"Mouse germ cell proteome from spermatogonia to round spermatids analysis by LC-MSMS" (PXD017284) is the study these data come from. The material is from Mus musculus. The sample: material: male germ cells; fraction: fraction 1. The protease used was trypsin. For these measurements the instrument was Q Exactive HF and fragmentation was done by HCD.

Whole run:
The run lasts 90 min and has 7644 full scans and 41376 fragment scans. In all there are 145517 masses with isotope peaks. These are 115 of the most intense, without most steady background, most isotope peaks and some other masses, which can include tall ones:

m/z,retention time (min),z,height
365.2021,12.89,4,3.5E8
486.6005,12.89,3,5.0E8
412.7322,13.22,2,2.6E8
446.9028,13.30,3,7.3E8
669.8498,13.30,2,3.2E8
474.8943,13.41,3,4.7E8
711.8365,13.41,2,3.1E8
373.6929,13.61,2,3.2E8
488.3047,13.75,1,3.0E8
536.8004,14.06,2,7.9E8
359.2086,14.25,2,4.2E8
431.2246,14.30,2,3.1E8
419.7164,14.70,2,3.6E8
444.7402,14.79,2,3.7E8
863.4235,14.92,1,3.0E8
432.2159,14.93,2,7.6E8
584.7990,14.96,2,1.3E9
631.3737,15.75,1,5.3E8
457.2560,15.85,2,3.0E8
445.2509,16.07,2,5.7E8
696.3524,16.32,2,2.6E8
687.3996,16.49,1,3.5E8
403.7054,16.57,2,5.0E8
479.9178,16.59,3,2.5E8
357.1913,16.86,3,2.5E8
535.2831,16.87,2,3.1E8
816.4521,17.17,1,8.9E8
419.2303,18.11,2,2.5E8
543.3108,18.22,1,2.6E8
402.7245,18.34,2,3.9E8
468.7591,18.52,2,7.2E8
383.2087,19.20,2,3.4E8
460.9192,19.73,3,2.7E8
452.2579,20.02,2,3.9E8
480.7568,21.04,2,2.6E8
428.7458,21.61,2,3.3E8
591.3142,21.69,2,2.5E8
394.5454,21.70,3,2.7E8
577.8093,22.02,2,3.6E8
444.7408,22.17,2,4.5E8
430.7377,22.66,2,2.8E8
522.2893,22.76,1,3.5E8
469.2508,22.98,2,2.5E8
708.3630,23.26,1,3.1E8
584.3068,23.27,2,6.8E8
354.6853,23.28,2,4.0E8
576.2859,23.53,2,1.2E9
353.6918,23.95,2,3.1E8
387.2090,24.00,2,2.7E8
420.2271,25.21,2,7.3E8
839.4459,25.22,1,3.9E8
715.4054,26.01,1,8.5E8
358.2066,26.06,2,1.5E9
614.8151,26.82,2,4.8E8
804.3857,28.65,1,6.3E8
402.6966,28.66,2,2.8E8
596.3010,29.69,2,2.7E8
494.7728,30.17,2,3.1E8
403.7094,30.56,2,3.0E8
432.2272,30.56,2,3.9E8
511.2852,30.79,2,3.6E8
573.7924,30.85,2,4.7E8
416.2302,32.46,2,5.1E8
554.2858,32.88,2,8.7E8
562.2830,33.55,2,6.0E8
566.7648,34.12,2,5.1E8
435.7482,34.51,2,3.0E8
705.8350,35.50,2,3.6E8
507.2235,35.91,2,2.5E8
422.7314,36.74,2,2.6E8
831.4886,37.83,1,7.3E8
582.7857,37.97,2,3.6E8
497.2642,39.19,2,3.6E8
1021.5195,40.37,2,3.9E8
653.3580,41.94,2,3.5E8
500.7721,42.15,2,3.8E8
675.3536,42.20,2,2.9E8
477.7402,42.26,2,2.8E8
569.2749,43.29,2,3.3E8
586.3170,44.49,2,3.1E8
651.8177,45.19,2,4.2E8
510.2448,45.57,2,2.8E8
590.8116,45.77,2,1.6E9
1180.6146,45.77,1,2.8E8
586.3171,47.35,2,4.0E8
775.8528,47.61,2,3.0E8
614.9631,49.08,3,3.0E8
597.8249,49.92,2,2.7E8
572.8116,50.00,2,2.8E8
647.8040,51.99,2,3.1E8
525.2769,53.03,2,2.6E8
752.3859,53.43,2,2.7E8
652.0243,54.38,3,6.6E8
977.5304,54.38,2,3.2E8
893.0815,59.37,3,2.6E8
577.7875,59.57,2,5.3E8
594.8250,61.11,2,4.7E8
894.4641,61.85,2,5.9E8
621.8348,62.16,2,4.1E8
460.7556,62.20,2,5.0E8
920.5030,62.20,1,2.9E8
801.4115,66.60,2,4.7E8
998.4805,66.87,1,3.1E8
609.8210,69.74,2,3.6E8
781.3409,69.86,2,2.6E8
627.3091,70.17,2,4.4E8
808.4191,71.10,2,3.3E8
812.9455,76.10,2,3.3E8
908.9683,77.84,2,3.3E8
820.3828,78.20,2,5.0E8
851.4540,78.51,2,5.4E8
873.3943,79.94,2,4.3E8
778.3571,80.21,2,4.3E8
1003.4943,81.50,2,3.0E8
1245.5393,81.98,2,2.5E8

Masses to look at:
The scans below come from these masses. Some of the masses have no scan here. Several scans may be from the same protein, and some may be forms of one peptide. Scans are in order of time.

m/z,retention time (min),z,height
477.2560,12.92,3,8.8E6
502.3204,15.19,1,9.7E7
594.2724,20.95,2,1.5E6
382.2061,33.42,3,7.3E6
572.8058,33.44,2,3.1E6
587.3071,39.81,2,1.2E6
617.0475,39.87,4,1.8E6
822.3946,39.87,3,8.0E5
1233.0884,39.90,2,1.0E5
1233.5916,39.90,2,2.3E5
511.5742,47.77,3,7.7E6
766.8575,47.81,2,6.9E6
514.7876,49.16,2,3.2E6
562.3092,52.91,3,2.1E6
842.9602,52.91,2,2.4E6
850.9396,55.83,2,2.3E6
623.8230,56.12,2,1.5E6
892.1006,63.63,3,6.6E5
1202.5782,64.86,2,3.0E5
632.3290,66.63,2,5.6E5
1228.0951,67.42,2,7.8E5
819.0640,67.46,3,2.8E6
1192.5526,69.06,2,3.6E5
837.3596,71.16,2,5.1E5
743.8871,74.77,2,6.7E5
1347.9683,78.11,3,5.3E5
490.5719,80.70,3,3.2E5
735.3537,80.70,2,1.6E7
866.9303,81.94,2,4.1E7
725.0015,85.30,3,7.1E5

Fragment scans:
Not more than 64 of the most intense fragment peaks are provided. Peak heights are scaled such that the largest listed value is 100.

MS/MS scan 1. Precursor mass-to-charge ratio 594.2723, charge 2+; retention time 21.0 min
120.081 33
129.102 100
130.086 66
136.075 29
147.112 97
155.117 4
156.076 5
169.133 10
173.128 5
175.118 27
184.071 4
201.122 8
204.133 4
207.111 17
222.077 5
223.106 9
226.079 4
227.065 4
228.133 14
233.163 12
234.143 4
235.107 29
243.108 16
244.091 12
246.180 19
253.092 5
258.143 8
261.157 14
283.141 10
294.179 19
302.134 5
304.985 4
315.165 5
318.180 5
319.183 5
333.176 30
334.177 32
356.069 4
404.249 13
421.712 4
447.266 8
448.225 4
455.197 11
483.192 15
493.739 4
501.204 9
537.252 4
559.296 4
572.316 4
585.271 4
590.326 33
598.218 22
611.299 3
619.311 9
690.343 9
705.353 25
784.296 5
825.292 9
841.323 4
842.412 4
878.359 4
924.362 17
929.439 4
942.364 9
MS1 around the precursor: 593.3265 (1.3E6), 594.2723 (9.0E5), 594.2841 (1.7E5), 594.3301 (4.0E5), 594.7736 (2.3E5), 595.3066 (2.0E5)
Matches: {"GGSGSHN[Deamidated]WGTVK": "very strong"}
From: SERPINE1 mRNA-binding protein 1 (Serbp1, Q9CY58)
Fragment annotation:
ion	m/z
y1-H2O	129.102
y1-NH3	130.086
y1	147.112
b3-H2O	184.071
y2	246.180
int GTV	258.143
y4	404.249
y7^2	421.712
a6	455.197
b6	483.192
y9^2	493.739
y10^2	537.252
y5-H2O	572.316
p-H2O^2	585.271
y5	590.326
b7	598.218
y6	705.353
b8	784.296
b9	841.323
y7	842.412
b10-H2O	924.362
y8	929.439
b10	942.364

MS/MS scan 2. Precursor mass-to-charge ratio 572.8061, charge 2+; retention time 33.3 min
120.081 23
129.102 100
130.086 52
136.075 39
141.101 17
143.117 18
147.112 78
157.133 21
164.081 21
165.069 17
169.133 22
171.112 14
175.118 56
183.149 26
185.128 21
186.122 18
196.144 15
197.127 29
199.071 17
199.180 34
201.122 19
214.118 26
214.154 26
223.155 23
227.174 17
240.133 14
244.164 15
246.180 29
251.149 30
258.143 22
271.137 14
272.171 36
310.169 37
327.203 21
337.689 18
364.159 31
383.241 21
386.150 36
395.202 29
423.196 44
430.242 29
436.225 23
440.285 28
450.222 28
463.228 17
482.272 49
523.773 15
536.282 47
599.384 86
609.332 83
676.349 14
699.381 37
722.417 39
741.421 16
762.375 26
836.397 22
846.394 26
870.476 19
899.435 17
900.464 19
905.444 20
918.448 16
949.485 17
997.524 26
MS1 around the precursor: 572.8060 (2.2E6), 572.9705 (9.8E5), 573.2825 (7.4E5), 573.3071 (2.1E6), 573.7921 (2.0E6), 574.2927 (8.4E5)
Matches: {"N[Deamidated]GLHLPEHVK": "strong"}
From: Neurolysin, mitochondrial (Nln, Q91YP2)
Fragment annotation:
ion	m/z
y1-H2O	129.102
y1-NH3	130.086
y1	147.112
y2	246.180
a3	258.143
int PEH	364.159
y3	383.241
a4	395.202
b4	423.196
y7^2	430.242
b8^2	450.222
int PEHV	463.228
b5	536.282
y5	609.332
y6	722.417
b7	762.375
b8	899.435

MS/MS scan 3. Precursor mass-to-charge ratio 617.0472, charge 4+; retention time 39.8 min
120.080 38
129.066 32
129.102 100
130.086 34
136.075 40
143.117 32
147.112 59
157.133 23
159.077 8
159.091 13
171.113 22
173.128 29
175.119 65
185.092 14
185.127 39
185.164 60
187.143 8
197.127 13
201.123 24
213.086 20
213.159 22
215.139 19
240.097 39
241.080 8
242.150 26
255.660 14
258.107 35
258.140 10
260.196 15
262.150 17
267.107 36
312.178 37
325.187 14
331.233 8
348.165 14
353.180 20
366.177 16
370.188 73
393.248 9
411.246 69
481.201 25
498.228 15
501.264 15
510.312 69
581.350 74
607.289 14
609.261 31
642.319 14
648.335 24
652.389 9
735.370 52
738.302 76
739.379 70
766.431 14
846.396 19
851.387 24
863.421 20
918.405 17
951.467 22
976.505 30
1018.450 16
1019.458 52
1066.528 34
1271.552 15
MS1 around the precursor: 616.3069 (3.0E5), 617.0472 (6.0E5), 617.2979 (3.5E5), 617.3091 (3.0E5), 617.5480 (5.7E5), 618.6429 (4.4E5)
Matches: {"HEVDQELTDGFKN[Deamidated]GQNAAVVHR": "strong"}
From: Torsin-1A-interacting protein 1 (Tor1aip1, Q921T2)
Fragment annotation:
ion	m/z
imm. F	120.080
y1	175.119
int AAV	242.150
y4^2	255.660
b2	267.107
y2	312.178
b3-H2O	348.165
b3	366.177
y3	411.246
b4	481.201
y4	510.312
y5	581.350
b5	609.261
y6	652.389
b6	738.302
y7	766.431
b7	851.387
b19-NH3^2	1019.458
y10	1066.528
b11	1271.552

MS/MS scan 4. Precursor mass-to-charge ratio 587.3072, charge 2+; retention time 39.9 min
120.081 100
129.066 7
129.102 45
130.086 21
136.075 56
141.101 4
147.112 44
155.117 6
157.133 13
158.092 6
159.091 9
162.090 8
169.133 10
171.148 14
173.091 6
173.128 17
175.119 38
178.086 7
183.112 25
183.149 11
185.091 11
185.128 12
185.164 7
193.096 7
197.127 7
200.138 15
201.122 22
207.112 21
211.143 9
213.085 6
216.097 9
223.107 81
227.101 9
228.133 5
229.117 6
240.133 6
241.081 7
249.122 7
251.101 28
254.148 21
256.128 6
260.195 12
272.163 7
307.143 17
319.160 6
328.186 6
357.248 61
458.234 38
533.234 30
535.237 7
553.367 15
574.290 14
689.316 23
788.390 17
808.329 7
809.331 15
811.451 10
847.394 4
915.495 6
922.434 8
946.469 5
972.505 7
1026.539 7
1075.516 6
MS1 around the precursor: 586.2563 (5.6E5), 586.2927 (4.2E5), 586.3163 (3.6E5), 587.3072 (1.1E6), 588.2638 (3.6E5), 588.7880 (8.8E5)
Matches: {"FSQEEPVPLK": "very strong"}
From: MKIAA0218 protein (Tatdn2, Q571H2)
Fragment annotation:
ion	m/z
imm. F	120.081
y1-H2O	129.102
y1-NH3	130.086
y1	147.112
a2	207.112
y2	260.195
y3	357.248
y5	553.367
y7	811.451
y9	1026.539

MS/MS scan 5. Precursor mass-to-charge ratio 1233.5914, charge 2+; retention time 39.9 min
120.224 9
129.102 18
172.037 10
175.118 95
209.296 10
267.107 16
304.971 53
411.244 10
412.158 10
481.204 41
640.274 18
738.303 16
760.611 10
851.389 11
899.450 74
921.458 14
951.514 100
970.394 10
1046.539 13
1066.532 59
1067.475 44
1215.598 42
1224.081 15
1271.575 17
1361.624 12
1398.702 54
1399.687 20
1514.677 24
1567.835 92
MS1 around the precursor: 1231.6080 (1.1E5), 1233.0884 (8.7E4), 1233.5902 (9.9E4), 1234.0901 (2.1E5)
Matches: {"HEVDQELTDGFKN[Deamidated]GQNAAVVHR with an M+1 precursor": "strong"}
From: Torsin-1A-interacting protein 1 (Tor1aip1, Q921T2)
Fragment annotation:
ion	m/z
y1	175.118
b2	267.107
y3	411.244
b4	481.204
b6	738.303
b7	851.389
y9	951.514
y10	1066.532
b9	1067.475
p-H2O^2	1224.081
b11	1271.575
y13	1398.702
b13	1514.677

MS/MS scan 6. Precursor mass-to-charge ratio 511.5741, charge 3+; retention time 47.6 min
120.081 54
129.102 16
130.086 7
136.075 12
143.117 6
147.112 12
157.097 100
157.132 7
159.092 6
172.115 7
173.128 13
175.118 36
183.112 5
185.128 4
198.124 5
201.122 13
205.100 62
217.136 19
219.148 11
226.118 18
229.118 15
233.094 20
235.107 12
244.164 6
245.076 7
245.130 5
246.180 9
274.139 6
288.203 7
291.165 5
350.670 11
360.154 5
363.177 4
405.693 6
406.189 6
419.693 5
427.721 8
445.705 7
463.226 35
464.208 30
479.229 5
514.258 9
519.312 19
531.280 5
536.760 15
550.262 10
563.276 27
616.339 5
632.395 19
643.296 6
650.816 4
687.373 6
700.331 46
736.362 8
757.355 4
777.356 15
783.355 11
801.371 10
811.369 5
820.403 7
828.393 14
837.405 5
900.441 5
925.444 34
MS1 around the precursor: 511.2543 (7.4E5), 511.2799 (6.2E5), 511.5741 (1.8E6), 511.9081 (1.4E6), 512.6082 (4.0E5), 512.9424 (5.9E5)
Matches: {"TMLDFPQHVSSDR": "very strong"}
From: Neurolysin, mitochondrial (Nln, Q91YP2)
Fragment annotation:
ion	m/z
imm. F	120.081
y1	175.118
int PQ-CO	198.124
int LD-CO	201.122
a2	205.100
int ML-CO	217.136
int PQ	226.118
int LD	229.118
b2	233.094
int ML	245.130
int VSS	274.139
y6^2	350.670
y3-NH3	360.154
int PQH	363.177
y7-H2O^2	405.693
y7-NH3^2	406.189
y8^2	463.226
y4	464.208
y9^2	536.760
y5	563.276
y11^2	650.816
y6	700.331
y7-NH3	811.369
y7	828.393
y8	925.444

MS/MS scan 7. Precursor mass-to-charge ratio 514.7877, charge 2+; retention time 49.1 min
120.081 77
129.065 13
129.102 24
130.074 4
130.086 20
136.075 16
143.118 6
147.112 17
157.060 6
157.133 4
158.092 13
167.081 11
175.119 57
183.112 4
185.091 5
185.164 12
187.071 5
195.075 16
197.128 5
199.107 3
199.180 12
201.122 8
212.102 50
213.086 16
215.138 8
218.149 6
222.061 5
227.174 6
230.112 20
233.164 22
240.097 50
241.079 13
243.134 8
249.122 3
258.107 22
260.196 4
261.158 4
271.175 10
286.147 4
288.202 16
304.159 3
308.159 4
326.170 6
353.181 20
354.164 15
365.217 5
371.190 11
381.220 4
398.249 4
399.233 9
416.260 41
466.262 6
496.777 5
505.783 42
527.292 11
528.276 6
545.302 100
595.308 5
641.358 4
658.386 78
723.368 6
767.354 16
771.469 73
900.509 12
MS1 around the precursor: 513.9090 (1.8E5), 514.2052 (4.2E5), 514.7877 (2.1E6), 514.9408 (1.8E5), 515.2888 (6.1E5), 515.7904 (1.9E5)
Matches: {"QELLEQLR": "very strong"}
From: Rootletin (Crocc, Q8CJ40)
Fragment annotation:
ion	m/z
y1-NH3	158.092
y1	175.119
int LL-CO	199.180
int EL-CO	215.138
int LL	227.174
a2	230.112
b2-H2O	240.097
b2-NH3	241.079
int EL	243.134
b2	258.107
y2-NH3	271.175
y2	288.202
b3-H2O	353.181
b3-NH3	354.164
b3	371.190
y3-H2O	398.249
y3-NH3	399.233
y3	416.260
b4-H2O	466.262
p-H2O^2	505.783
y4-H2O	527.292
y4-NH3	528.276
y4	545.302
b5-H2O	595.308
y5-NH3	641.358
y5	658.386
b6-H2O	723.368
y6	771.469
y7	900.509

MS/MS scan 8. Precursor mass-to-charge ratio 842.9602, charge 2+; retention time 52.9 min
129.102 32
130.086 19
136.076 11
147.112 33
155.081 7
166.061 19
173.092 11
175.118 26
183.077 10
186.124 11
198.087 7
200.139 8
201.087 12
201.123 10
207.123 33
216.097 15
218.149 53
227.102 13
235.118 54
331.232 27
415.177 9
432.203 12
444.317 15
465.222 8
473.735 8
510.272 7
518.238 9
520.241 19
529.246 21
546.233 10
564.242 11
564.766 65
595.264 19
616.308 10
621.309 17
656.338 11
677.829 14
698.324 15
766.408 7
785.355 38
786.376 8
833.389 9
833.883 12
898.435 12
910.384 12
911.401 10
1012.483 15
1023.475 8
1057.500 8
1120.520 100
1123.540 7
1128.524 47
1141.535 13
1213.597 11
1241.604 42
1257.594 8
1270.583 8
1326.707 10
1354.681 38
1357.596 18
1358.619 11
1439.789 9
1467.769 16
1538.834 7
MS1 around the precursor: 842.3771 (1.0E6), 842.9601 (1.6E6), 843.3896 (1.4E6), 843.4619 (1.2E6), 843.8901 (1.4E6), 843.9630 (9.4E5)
Matches: {"REQLEADSQALLLAK": "very strong"}
From: Rootletin (Crocc, Q8CJ40)
Fragment annotation:
ion	m/z
y1-H2O	129.102
y1-NH3	130.086
y1	147.112
y2-H2O	200.139
y2-NH3	201.123
y2	218.149
y3	331.232
y4	444.317
b8^2	465.222
b4-NH3	510.272
b9-H2O^2	520.241
b9^2	529.246
b10^2	564.766
b11^2	621.309
b5	656.338
b9	1057.500
b10	1128.524
b11	1241.604
b12	1354.681
a13	1439.789
b13	1467.769
b14	1538.834

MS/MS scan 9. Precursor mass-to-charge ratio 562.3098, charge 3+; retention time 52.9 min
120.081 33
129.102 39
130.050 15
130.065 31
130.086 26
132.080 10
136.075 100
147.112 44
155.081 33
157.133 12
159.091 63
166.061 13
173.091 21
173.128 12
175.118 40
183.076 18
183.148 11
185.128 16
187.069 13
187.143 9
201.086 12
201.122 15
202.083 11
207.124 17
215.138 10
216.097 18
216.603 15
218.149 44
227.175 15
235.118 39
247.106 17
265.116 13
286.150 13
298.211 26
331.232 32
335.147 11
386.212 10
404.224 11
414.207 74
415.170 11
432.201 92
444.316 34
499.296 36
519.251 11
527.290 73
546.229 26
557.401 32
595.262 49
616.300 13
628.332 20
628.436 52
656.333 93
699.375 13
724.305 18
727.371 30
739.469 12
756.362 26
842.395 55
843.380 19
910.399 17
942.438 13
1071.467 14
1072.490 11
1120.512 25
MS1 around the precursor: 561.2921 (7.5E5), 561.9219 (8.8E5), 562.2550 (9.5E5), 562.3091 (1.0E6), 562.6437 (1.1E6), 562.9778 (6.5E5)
Same neutral mass as scan 8, at another charge and at about the same time. Shared peaks include that scan's b5, y1, y2, y3 and y4.
Matches: {"REQLEADSQALLLAK": "very strong"}
From: Rootletin (Crocc, Q8CJ40)
Fragment annotation:
ion	m/z
y1-H2O	129.102
y1-NH3	130.086
y1	147.112
y2-NH3	201.122
y2	218.149
b2	286.150
int ALL	298.211
y3	331.232
a3	386.212
b3	414.207
y4	444.316
a4	499.296
b4	527.290
y5	557.401
y6	628.436
b5	656.333
a6	699.375
b6	727.371
y7-NH3	739.469
b7	842.395

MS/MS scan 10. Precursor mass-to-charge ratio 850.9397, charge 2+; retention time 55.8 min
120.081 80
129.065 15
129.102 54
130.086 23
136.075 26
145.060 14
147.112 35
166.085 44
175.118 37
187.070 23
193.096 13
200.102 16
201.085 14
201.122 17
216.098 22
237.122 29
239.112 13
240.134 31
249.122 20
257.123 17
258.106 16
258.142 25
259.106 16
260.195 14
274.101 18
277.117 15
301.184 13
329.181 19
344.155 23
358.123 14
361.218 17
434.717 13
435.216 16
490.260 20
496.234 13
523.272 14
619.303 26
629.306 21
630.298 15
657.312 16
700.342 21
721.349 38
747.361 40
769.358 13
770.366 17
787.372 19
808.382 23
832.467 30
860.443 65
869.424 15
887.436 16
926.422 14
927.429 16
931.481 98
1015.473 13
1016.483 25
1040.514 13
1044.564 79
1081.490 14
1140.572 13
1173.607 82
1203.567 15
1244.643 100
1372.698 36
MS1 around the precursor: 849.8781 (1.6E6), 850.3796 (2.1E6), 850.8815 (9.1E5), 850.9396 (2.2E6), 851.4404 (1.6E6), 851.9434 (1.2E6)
Matches: {"LSGAQAELALQEESVR": "very strong"}
From: Rootletin (Crocc, Q8CJ40)
Fragment annotation:
ion	m/z
int GA	129.065
int SG	145.060
y1	175.118
int AQ	200.102
int AE	201.085
b2	201.122
int SGA	216.098
b3-H2O	240.134
int GAQ	257.123
int QE	258.106
b3	258.142
a4	301.184
b4	329.181
int SGAQ	344.155
y3	361.218
y4	490.260
y5	619.303
b7	657.312
y6	747.361
y7	860.443
y8	931.481
y9	1044.564
y10	1173.607
y11	1244.643
y12	1372.698
Looks chimeric with: EFGASEC[Carbamidomethyl]ISPQDFSK (2+), giving y1 147.112, b2 277.117, y4 496.234, y6 721.349, y7 808.382, y9 1081.490

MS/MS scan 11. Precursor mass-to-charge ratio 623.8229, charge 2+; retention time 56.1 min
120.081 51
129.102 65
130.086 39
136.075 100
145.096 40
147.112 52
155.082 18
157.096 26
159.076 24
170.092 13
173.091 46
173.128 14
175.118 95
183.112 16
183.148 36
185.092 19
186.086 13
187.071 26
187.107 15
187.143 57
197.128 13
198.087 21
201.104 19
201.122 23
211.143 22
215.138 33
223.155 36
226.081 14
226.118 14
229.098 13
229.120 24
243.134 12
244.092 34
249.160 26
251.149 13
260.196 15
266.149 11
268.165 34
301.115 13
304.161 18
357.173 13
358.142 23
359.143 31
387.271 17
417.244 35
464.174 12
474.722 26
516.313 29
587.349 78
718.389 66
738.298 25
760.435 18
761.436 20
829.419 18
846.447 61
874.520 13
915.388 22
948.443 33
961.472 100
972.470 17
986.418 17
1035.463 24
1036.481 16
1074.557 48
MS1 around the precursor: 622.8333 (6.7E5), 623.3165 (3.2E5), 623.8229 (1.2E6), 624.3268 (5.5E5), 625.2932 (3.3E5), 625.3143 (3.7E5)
Matches: {"ATLDQMAVLER": "very strong"}
From: Rootletin (Crocc, Q8CJ40)
Fragment annotation:
ion	m/z
a2	145.096
b2-H2O	155.082
b2	173.091
y1	175.118
b3-H2O	268.165
y2	304.161
int LDQ	357.173
y3	417.244
y4	516.313
y5	587.349
y6	718.389
y7-NH3	829.419
y7	846.447
y8	961.472
y9	1074.557

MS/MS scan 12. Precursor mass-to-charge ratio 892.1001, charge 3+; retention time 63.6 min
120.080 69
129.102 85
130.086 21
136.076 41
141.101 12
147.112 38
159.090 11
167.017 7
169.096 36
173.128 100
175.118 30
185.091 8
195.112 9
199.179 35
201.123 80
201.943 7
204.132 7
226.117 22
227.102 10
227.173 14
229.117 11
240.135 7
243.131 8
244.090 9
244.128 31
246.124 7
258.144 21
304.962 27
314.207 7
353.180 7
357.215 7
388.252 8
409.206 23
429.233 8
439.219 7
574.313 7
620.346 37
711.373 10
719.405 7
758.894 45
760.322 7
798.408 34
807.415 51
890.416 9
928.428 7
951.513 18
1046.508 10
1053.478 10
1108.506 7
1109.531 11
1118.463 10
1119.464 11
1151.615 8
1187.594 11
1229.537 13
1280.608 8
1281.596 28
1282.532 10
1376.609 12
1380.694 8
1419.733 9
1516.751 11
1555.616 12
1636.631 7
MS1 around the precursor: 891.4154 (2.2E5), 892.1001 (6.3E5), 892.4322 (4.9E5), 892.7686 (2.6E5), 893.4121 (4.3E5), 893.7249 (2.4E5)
Matches: {"TVIDKPSPALEFFDNSDSHADIQK": "strong"}
From: MKIAA0218 protein (Tatdn2, Q571H2)
Fragment annotation:
ion	m/z
imm. F	120.080
y1-H2O	129.102
y1-NH3	130.086
y1	147.112
a2	173.128
b2	201.123
y2-NH3	258.144
b3	314.207
int PSPA	353.180
int IDK	357.215
y3	388.252
b4	429.233
y5	574.313
y6	711.373
y7	798.408
b11	1151.615
y11	1229.537
y12	1376.609

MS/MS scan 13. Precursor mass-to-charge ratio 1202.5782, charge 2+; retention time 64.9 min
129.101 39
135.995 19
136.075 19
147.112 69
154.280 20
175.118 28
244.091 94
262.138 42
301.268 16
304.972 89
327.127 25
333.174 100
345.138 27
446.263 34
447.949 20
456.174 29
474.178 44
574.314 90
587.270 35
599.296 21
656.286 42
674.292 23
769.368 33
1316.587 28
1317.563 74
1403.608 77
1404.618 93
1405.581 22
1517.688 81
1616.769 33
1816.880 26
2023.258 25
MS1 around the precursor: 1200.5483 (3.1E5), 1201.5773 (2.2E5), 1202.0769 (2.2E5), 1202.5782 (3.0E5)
Matches: {"NETELSLVLSHC[Carbamidomethyl]TGATDGAIADK with an M+2 precursor": "very strong"}
From: Vacuolar protein sorting-associated protein 16 homolog (Vps16, Q920Q4)
Fragment annotation:
ion	m/z
y1-H2O	129.101
y1	147.112
b2	244.091
y2	262.138
b3-H2O	327.127
y3	333.174
b3	345.138
y4	446.263
b4-H2O	456.174
b4	474.178
y6	574.314
b6-H2O	656.286
b6	674.292
b7-H2O	769.368
y13	1316.587
y14	1403.608
y14 M+1	1404.618

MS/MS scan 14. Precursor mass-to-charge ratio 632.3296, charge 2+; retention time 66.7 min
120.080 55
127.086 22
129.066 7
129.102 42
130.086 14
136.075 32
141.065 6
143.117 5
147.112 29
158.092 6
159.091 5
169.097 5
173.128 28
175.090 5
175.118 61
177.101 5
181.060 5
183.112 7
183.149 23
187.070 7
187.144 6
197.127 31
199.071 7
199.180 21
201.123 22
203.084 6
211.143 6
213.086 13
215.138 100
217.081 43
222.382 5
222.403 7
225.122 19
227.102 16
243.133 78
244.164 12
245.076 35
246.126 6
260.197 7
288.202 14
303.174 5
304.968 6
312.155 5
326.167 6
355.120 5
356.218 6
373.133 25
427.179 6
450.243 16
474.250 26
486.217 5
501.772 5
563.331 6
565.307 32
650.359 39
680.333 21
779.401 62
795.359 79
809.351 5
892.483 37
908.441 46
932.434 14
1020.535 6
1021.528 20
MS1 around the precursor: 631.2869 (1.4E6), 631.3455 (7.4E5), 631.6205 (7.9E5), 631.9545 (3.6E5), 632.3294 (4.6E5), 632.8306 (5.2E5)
Matches: {"ELLLN[Deamidated]DNYLR": "very strong"}
From: CCR4-NOT transcription complex subunit 6-like (Cnot6l, Q8VEG6)
Fragment annotation:
ion	m/z
imm. Y	136.075
y1-NH3	158.092
y1	175.118
a2	215.138
b2-H2O	225.122
b2	243.133
y2	288.202
b3	356.218
y4	565.307
y5	680.333
y6	795.359
y7	908.441
y8	1021.528

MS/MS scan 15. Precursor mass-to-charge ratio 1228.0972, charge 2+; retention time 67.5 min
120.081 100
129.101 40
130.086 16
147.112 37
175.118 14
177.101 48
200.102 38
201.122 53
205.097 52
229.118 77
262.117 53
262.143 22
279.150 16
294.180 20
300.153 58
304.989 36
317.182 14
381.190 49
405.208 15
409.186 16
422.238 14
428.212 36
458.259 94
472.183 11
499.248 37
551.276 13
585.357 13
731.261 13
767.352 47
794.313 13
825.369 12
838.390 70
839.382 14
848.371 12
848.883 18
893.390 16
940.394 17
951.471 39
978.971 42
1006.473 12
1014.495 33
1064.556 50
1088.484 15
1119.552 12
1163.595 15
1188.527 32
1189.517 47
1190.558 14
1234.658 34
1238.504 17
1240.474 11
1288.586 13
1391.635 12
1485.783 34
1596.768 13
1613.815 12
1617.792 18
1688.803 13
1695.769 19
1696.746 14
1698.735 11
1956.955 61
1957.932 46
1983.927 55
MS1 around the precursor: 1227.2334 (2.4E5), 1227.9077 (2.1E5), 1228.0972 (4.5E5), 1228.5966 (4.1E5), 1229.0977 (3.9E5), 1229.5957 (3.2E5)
Matches: {"DLAQAPDMQGGHAVLIASEEQFK": "very strong"}
From: Lethal(2) giant larvae protein homolog 1 (Llgl1, Q80Y17)
Fragment annotation:
ion	m/z
imm. F	120.081
y1-H2O	129.101
y1-NH3	130.086
y1	147.112
int AQ	200.102
a2	201.122
b2	229.118
y2	294.180
b3	300.153
y3-NH3	405.208
y3	422.238
b4	428.212
int PDMQ	472.183
b5	499.248
y4	551.276
y6	767.352
y7	838.390
y8	951.471
y18^2	978.971
y19^2	1014.495
y9	1064.556
y11	1234.658
b14	1391.635
y14	1485.783
y15	1613.815
b16	1617.792
y18	1956.955

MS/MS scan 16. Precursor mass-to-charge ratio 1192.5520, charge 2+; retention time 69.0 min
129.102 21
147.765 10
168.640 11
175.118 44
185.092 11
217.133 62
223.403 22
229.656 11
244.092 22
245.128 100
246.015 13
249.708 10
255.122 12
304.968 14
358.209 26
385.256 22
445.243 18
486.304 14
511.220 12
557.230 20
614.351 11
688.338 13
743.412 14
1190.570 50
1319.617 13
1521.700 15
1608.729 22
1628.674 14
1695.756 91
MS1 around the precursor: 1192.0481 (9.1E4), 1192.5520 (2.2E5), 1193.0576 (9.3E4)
Matches: {"DGASPFISSTTEGENFEQTPLR with an M+1 precursor": "very strong"}
From: DENN domain-containing protein 5A (Dennd5a, Q6PAL8)
Fragment annotation:
ion	m/z
y1	175.118
int SP	185.092
int PF-CO	217.133
b3	244.092
int PF	245.128
int PFI	358.209
y3	385.256
int SPFI	445.243
y4	486.304
b6-H2O	557.230
y5	614.351
b7	688.338
y6	743.412
y10	1190.570
y11	1319.617
y13	1521.700
y14	1608.729
y15	1695.756

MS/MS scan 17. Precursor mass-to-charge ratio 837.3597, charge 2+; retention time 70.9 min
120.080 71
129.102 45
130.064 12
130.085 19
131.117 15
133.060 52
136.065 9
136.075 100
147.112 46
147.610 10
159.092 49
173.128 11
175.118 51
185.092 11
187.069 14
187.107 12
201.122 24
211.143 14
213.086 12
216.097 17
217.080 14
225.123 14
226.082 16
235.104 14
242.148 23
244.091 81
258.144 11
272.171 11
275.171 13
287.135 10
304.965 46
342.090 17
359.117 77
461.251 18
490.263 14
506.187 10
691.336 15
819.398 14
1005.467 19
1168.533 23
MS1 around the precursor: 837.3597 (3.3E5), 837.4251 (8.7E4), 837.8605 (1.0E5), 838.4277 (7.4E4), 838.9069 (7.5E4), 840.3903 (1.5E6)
Matches: {"DQDFYWQTEWQK": "very strong"}
From: NADPH-dependent diflavin oxidoreductase 1 (Ndor1, A2AI05)
Fragment annotation:
ion	m/z
imm. F	120.080
y1-H2O	129.102
y1-NH3	130.085
imm. Y	136.075
y1	147.112
imm. W	159.092
a2	216.097
b2-H2O	226.082
b2	244.091
y2-NH3	258.144
y2	275.171
b3-NH3	342.090
b3	359.117
y3	461.251
b4	506.187
y5	691.336
y6	819.398
y7	1005.467
y8	1168.533

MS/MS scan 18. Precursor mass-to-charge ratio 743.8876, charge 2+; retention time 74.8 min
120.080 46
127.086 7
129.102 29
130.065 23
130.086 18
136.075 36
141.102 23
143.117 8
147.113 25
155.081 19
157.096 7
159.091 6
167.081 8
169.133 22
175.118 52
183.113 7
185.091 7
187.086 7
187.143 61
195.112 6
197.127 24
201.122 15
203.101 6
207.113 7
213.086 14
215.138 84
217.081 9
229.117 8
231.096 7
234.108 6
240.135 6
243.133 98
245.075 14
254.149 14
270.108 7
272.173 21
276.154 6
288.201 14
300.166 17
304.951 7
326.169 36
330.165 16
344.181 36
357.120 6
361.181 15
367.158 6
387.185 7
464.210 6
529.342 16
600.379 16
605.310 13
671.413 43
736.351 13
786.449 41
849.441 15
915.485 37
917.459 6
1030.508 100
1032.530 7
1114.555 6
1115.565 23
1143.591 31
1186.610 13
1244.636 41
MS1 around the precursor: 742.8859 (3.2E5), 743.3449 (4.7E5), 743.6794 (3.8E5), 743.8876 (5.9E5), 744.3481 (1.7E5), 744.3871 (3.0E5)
Matches: {"LETLDEDAAQLLR": "very strong"}
From: Carbohydrate sulfotransferase 12 (Chst12, Q99LL3)
Fragment annotation:
ion	m/z
y1	175.118
int LD-CO	201.122
int ET-CO	203.101
int ET-H2O	213.086
a2	215.138
int DE-CO	217.081
int LD	229.117
int ET	231.096
b2	243.133
int DE	245.075
y2	288.201
b3-H2O	326.169
int TLD	330.165
b3	344.181
y4	529.342
y5	600.379
y6	671.413
y7	786.449
y8	915.485
y9	1030.508
y10	1143.591
y11	1244.636

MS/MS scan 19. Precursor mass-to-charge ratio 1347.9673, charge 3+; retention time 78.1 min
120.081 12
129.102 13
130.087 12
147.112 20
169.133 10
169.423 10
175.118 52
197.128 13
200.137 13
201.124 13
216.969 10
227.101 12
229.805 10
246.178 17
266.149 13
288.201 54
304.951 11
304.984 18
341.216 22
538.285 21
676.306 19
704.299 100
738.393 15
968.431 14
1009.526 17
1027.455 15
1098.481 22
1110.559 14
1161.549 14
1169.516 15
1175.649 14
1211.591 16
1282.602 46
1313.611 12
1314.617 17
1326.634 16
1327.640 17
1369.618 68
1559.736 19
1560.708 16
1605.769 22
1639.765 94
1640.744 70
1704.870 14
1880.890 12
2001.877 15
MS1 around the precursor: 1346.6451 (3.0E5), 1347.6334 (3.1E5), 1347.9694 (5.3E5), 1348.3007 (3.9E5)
Matches: {"RADTMEPPEAALSPVSIDSAASGDTMLDTTGDVTVEYVK with an M+2 precursor": "strong"}
From: Lethal(2) giant larvae protein homolog 1 (Llgl1, Q80Y17)
Fragment annotation:
ion	m/z
y1-H2O	129.102
y1-NH3	130.087
y1	147.112
y2	246.178
y4	538.285
b13-H2O^2	676.306
b6	704.299
y6	738.393
y9	1009.526
b9	1027.455
b10	1098.481
y10	1110.559
b11	1169.516
b12	1282.602
y12	1326.634
y12 M+1	1327.640
b13	1369.618
b18	1880.890

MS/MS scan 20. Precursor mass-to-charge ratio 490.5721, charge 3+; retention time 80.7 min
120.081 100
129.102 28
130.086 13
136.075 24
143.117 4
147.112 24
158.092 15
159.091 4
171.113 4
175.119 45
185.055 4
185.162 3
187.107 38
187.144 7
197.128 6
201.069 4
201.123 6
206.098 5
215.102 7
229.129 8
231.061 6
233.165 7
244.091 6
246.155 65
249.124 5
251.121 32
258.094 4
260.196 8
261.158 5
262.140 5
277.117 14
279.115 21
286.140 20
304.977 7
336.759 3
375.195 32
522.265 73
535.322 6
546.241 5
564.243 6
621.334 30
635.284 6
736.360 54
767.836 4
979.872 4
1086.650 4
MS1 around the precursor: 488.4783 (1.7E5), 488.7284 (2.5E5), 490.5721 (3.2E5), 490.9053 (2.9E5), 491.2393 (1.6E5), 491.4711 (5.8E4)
Matches: {"MFLGDAVDVFEAR": "very strong"}
From: Nucleoporin p58/p45 (Nup58, Q8R332)
Fragment annotation:
ion	m/z
imm. F	120.081
int LG-CO	143.117
y1-NH3	158.092
int LG	171.113
y1	175.119
int VD-CO	187.107
int VD	215.102
y2-NH3	229.129
int FL-CO	233.165
int GDA	244.091
y2	246.155
int FE-CO	249.124
a2	251.121
int FL	261.158
int FE	277.117
b2	279.115
int LGD	286.140
y3	375.195
y4	522.265
b5-H2O	546.241
b5	564.243
y5	621.334
b6	635.284
y6	736.360

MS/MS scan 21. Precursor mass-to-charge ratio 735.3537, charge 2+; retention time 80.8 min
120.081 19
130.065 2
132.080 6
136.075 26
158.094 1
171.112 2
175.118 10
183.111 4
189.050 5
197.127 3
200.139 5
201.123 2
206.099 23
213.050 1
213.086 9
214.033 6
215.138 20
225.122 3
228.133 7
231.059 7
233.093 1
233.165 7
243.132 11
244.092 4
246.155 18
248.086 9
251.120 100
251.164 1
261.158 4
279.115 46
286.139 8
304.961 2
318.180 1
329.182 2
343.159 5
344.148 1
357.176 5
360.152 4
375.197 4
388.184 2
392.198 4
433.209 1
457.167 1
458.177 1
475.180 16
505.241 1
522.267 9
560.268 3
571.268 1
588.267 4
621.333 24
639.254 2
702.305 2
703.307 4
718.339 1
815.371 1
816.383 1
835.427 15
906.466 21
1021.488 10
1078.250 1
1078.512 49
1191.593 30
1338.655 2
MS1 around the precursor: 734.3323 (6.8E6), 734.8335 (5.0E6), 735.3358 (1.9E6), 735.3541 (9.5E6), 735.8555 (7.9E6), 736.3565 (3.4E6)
The same neutral mass as scan 20, at another charge and at about the same time. Shared peaks include scan 20's b2, y1, y2, y3, y4 and y5.
Matches: {"MFLGDAVDVFEAR": "very strong"}
From: Nucleoporin p58/p45 (Nup58, Q8R332)
Fragment annotation:
ion	m/z
imm. F	120.081
y1-NH3	158.094
int LG	171.112
y1	175.118
int FL-CO	233.165
int GDA	244.092
y2	246.155
a2	251.120
int FL	261.158
b2	279.115
int LGD	286.139
int FLG	318.180
int GDAV	343.159
int LGDA	357.176
y3	375.197
b3	392.198
int FLGD	433.209
y4-NH3	505.241
y4	522.267
y5	621.333
y7	835.427
y8	906.466
y9	1021.488
y10	1078.512
y11	1191.593
y12	1338.655

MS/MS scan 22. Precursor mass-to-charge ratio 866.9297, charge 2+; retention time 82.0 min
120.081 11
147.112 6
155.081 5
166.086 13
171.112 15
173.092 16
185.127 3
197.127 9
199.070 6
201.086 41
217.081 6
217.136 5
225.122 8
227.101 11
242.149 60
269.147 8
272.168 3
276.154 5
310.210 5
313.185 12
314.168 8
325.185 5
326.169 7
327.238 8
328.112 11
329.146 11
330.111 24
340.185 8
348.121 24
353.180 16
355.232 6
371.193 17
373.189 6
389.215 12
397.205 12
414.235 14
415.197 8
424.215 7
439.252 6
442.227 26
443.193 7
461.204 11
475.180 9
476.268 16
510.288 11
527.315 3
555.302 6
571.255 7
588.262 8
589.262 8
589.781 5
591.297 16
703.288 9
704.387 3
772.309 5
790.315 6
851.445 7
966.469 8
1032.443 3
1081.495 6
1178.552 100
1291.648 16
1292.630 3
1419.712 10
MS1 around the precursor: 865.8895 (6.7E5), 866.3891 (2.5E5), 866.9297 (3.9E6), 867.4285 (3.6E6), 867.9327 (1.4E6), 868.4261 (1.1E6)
Matches: {"AELGALPDDFIDSLEK": "very strong"}
From: Neurolysin, mitochondrial (Nln, Q91YP2)
Fragment annotation:
ion	m/z
imm. F	120.081
y1	147.112
int LG	171.112
a2	173.092
int AL	185.127
b2	201.086
int LGA	242.149
y2	276.154
b3	314.168
int LPD	326.169
int PDD	328.112
b4-H2O	353.180
int LGAL	355.232
b4	371.193
int ALPD	397.205
a5	414.235
b5-H2O	424.215
b5	442.227
int PDDF	475.180
y4	476.268
a6	527.315
b6	555.302
int PDDFI	588.262
y10^2	589.781
y5	591.297
int PDDFID	703.288
y6	704.387
y7	851.445
y8	966.469
y9	1081.495
y10	1178.552
y11	1291.648
y13	1419.712

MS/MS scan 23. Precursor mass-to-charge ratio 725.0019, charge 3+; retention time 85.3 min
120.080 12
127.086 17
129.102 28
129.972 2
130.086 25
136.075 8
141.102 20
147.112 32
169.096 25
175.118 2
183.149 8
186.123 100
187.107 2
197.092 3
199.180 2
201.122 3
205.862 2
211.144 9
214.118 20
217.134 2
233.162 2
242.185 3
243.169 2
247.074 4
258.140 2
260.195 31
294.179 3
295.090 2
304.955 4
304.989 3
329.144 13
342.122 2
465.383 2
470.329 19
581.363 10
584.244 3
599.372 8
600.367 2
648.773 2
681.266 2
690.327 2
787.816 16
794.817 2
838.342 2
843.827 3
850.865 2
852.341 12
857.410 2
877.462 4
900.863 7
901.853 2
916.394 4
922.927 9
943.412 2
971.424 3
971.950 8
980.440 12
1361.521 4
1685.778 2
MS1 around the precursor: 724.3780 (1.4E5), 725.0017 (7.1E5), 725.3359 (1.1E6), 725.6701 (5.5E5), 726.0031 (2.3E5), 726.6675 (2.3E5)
Matches: {"NVDMLSELVQEYDEPILK plus a calcium ion in place of two protons (+37.947 Da), site not determined": "weak"}
From: Nucleosome assembly protein 1-like 4 (Nap1l4, Q78ZA7), if the peptide is right
Fragment annotation:
ion	m/z
y1-H2O	129.102
y1-NH3	130.086
imm. Y	136.075
y1	147.112
int PI-CO	183.149
a2	186.123
b2-NH3	197.092
int LS	201.122
int PI	211.144
b2	214.118
y2-H2O	242.185
y2-NH3	243.169
int DM	247.074
y2	260.195
b3	329.144
y4	470.329
y5-H2O	581.363
y5	599.372
y14^2	857.410
y7	877.462
y15^2	922.927
y16^2	980.440

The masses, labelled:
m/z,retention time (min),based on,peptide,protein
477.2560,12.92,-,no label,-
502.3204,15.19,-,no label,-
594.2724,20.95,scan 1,GGSGSHN[Deamidated]WGTVK,Serbp1
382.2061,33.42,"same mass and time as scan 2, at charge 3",N[Deamidated]GLHLPEHVK,Nln
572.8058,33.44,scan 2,N[Deamidated]GLHLPEHVK,Nln
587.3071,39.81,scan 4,FSQEEPVPLK,Tatdn2
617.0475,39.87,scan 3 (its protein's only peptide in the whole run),HEVDQELTDGFKN[Deamidated]GQNAAVVHR,Tor1aip1 (rests on one peptide)
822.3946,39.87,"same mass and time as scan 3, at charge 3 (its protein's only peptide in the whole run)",HEVDQELTDGFKN[Deamidated]GQNAAVVHR,Tor1aip1 (rests on one peptide)
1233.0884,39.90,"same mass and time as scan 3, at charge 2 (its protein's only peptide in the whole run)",HEVDQELTDGFKN[Deamidated]GQNAAVVHR,Tor1aip1 (rests on one peptide)
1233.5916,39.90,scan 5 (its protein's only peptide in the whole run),HEVDQELTDGFKN[Deamidated]GQNAAVVHR with an M+1 precursor,Tor1aip1 (rests on one peptide)
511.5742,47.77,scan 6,TMLDFPQHVSSDR,Nln
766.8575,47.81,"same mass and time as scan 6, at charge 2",TMLDFPQHVSSDR,Nln
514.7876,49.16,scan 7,QELLEQLR,Crocc
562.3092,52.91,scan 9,REQLEADSQALLLAK,Crocc
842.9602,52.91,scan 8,REQLEADSQALLLAK,Crocc
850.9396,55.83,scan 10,LSGAQAELALQEESVR,Crocc
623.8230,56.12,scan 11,ATLDQMAVLER,Crocc
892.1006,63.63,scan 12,TVIDKPSPALEFFDNSDSHADIQK,Tatdn2
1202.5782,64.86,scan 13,NETELSLVLSHC[Carbamidomethyl]TGATDGAIADK with an M+2 precursor,Vps16
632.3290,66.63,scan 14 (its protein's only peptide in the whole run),ELLLN[Deamidated]DNYLR,Cnot6l (rests on one peptide)
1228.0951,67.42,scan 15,DLAQAPDMQGGHAVLIASEEQFK,Llgl1
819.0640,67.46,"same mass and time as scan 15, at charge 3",DLAQAPDMQGGHAVLIASEEQFK,Llgl1
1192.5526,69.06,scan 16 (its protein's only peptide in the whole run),DGASPFISSTTEGENFEQTPLR with an M+1 precursor,Dennd5a (rests on one peptide)
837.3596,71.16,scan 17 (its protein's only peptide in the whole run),DQDFYWQTEWQK,Ndor1 (rests on one peptide)
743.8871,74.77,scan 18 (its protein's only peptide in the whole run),LETLDEDAAQLLR,Chst12 (rests on one peptide)
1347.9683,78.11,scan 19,RADTMEPPEAALSPVSIDSAASGDTMLDTTGDVTVEYVK with an M+2 precursor,Llgl1
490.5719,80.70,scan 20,MFLGDAVDVFEAR,Nup58
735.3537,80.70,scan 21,MFLGDAVDVFEAR,Nup58
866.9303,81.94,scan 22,AELGALPDDFIDSLEK,Nln
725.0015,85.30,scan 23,"NVDMLSELVQEYDEPILK plus a calcium ion in place of two protons (+37.947 Da), site not determined (only a guess)","Nap1l4, if the peptide is right"

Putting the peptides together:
- Scans 2, 6 and 22: 3 peptides of Neurolysin, mitochondrial (Nln, Q91YP2). These scans cover residues 104-116, 176-185 and 218-233 of its 704 residues.
- Scans 4 and 12: 2 peptides of MKIAA0218 protein (Tatdn2, Q571H2). These scans cover residues 332-355 and 383-392 of its 796 residues.
- Scans 7, 8, 9, 10 and 11: 4 peptides of Rootletin (Crocc, Q8CJ40). These scans cover residues 788-795, 928-942, 1567-1582 and 1590-1600 of its 2009 residues.
- Scans 15 and 19: 2 peptides of Lethal(2) giant larvae protein homolog 1 (Llgl1, Q80Y17). These scans cover residues 811-833 and 994-1032 of its 1036 residues.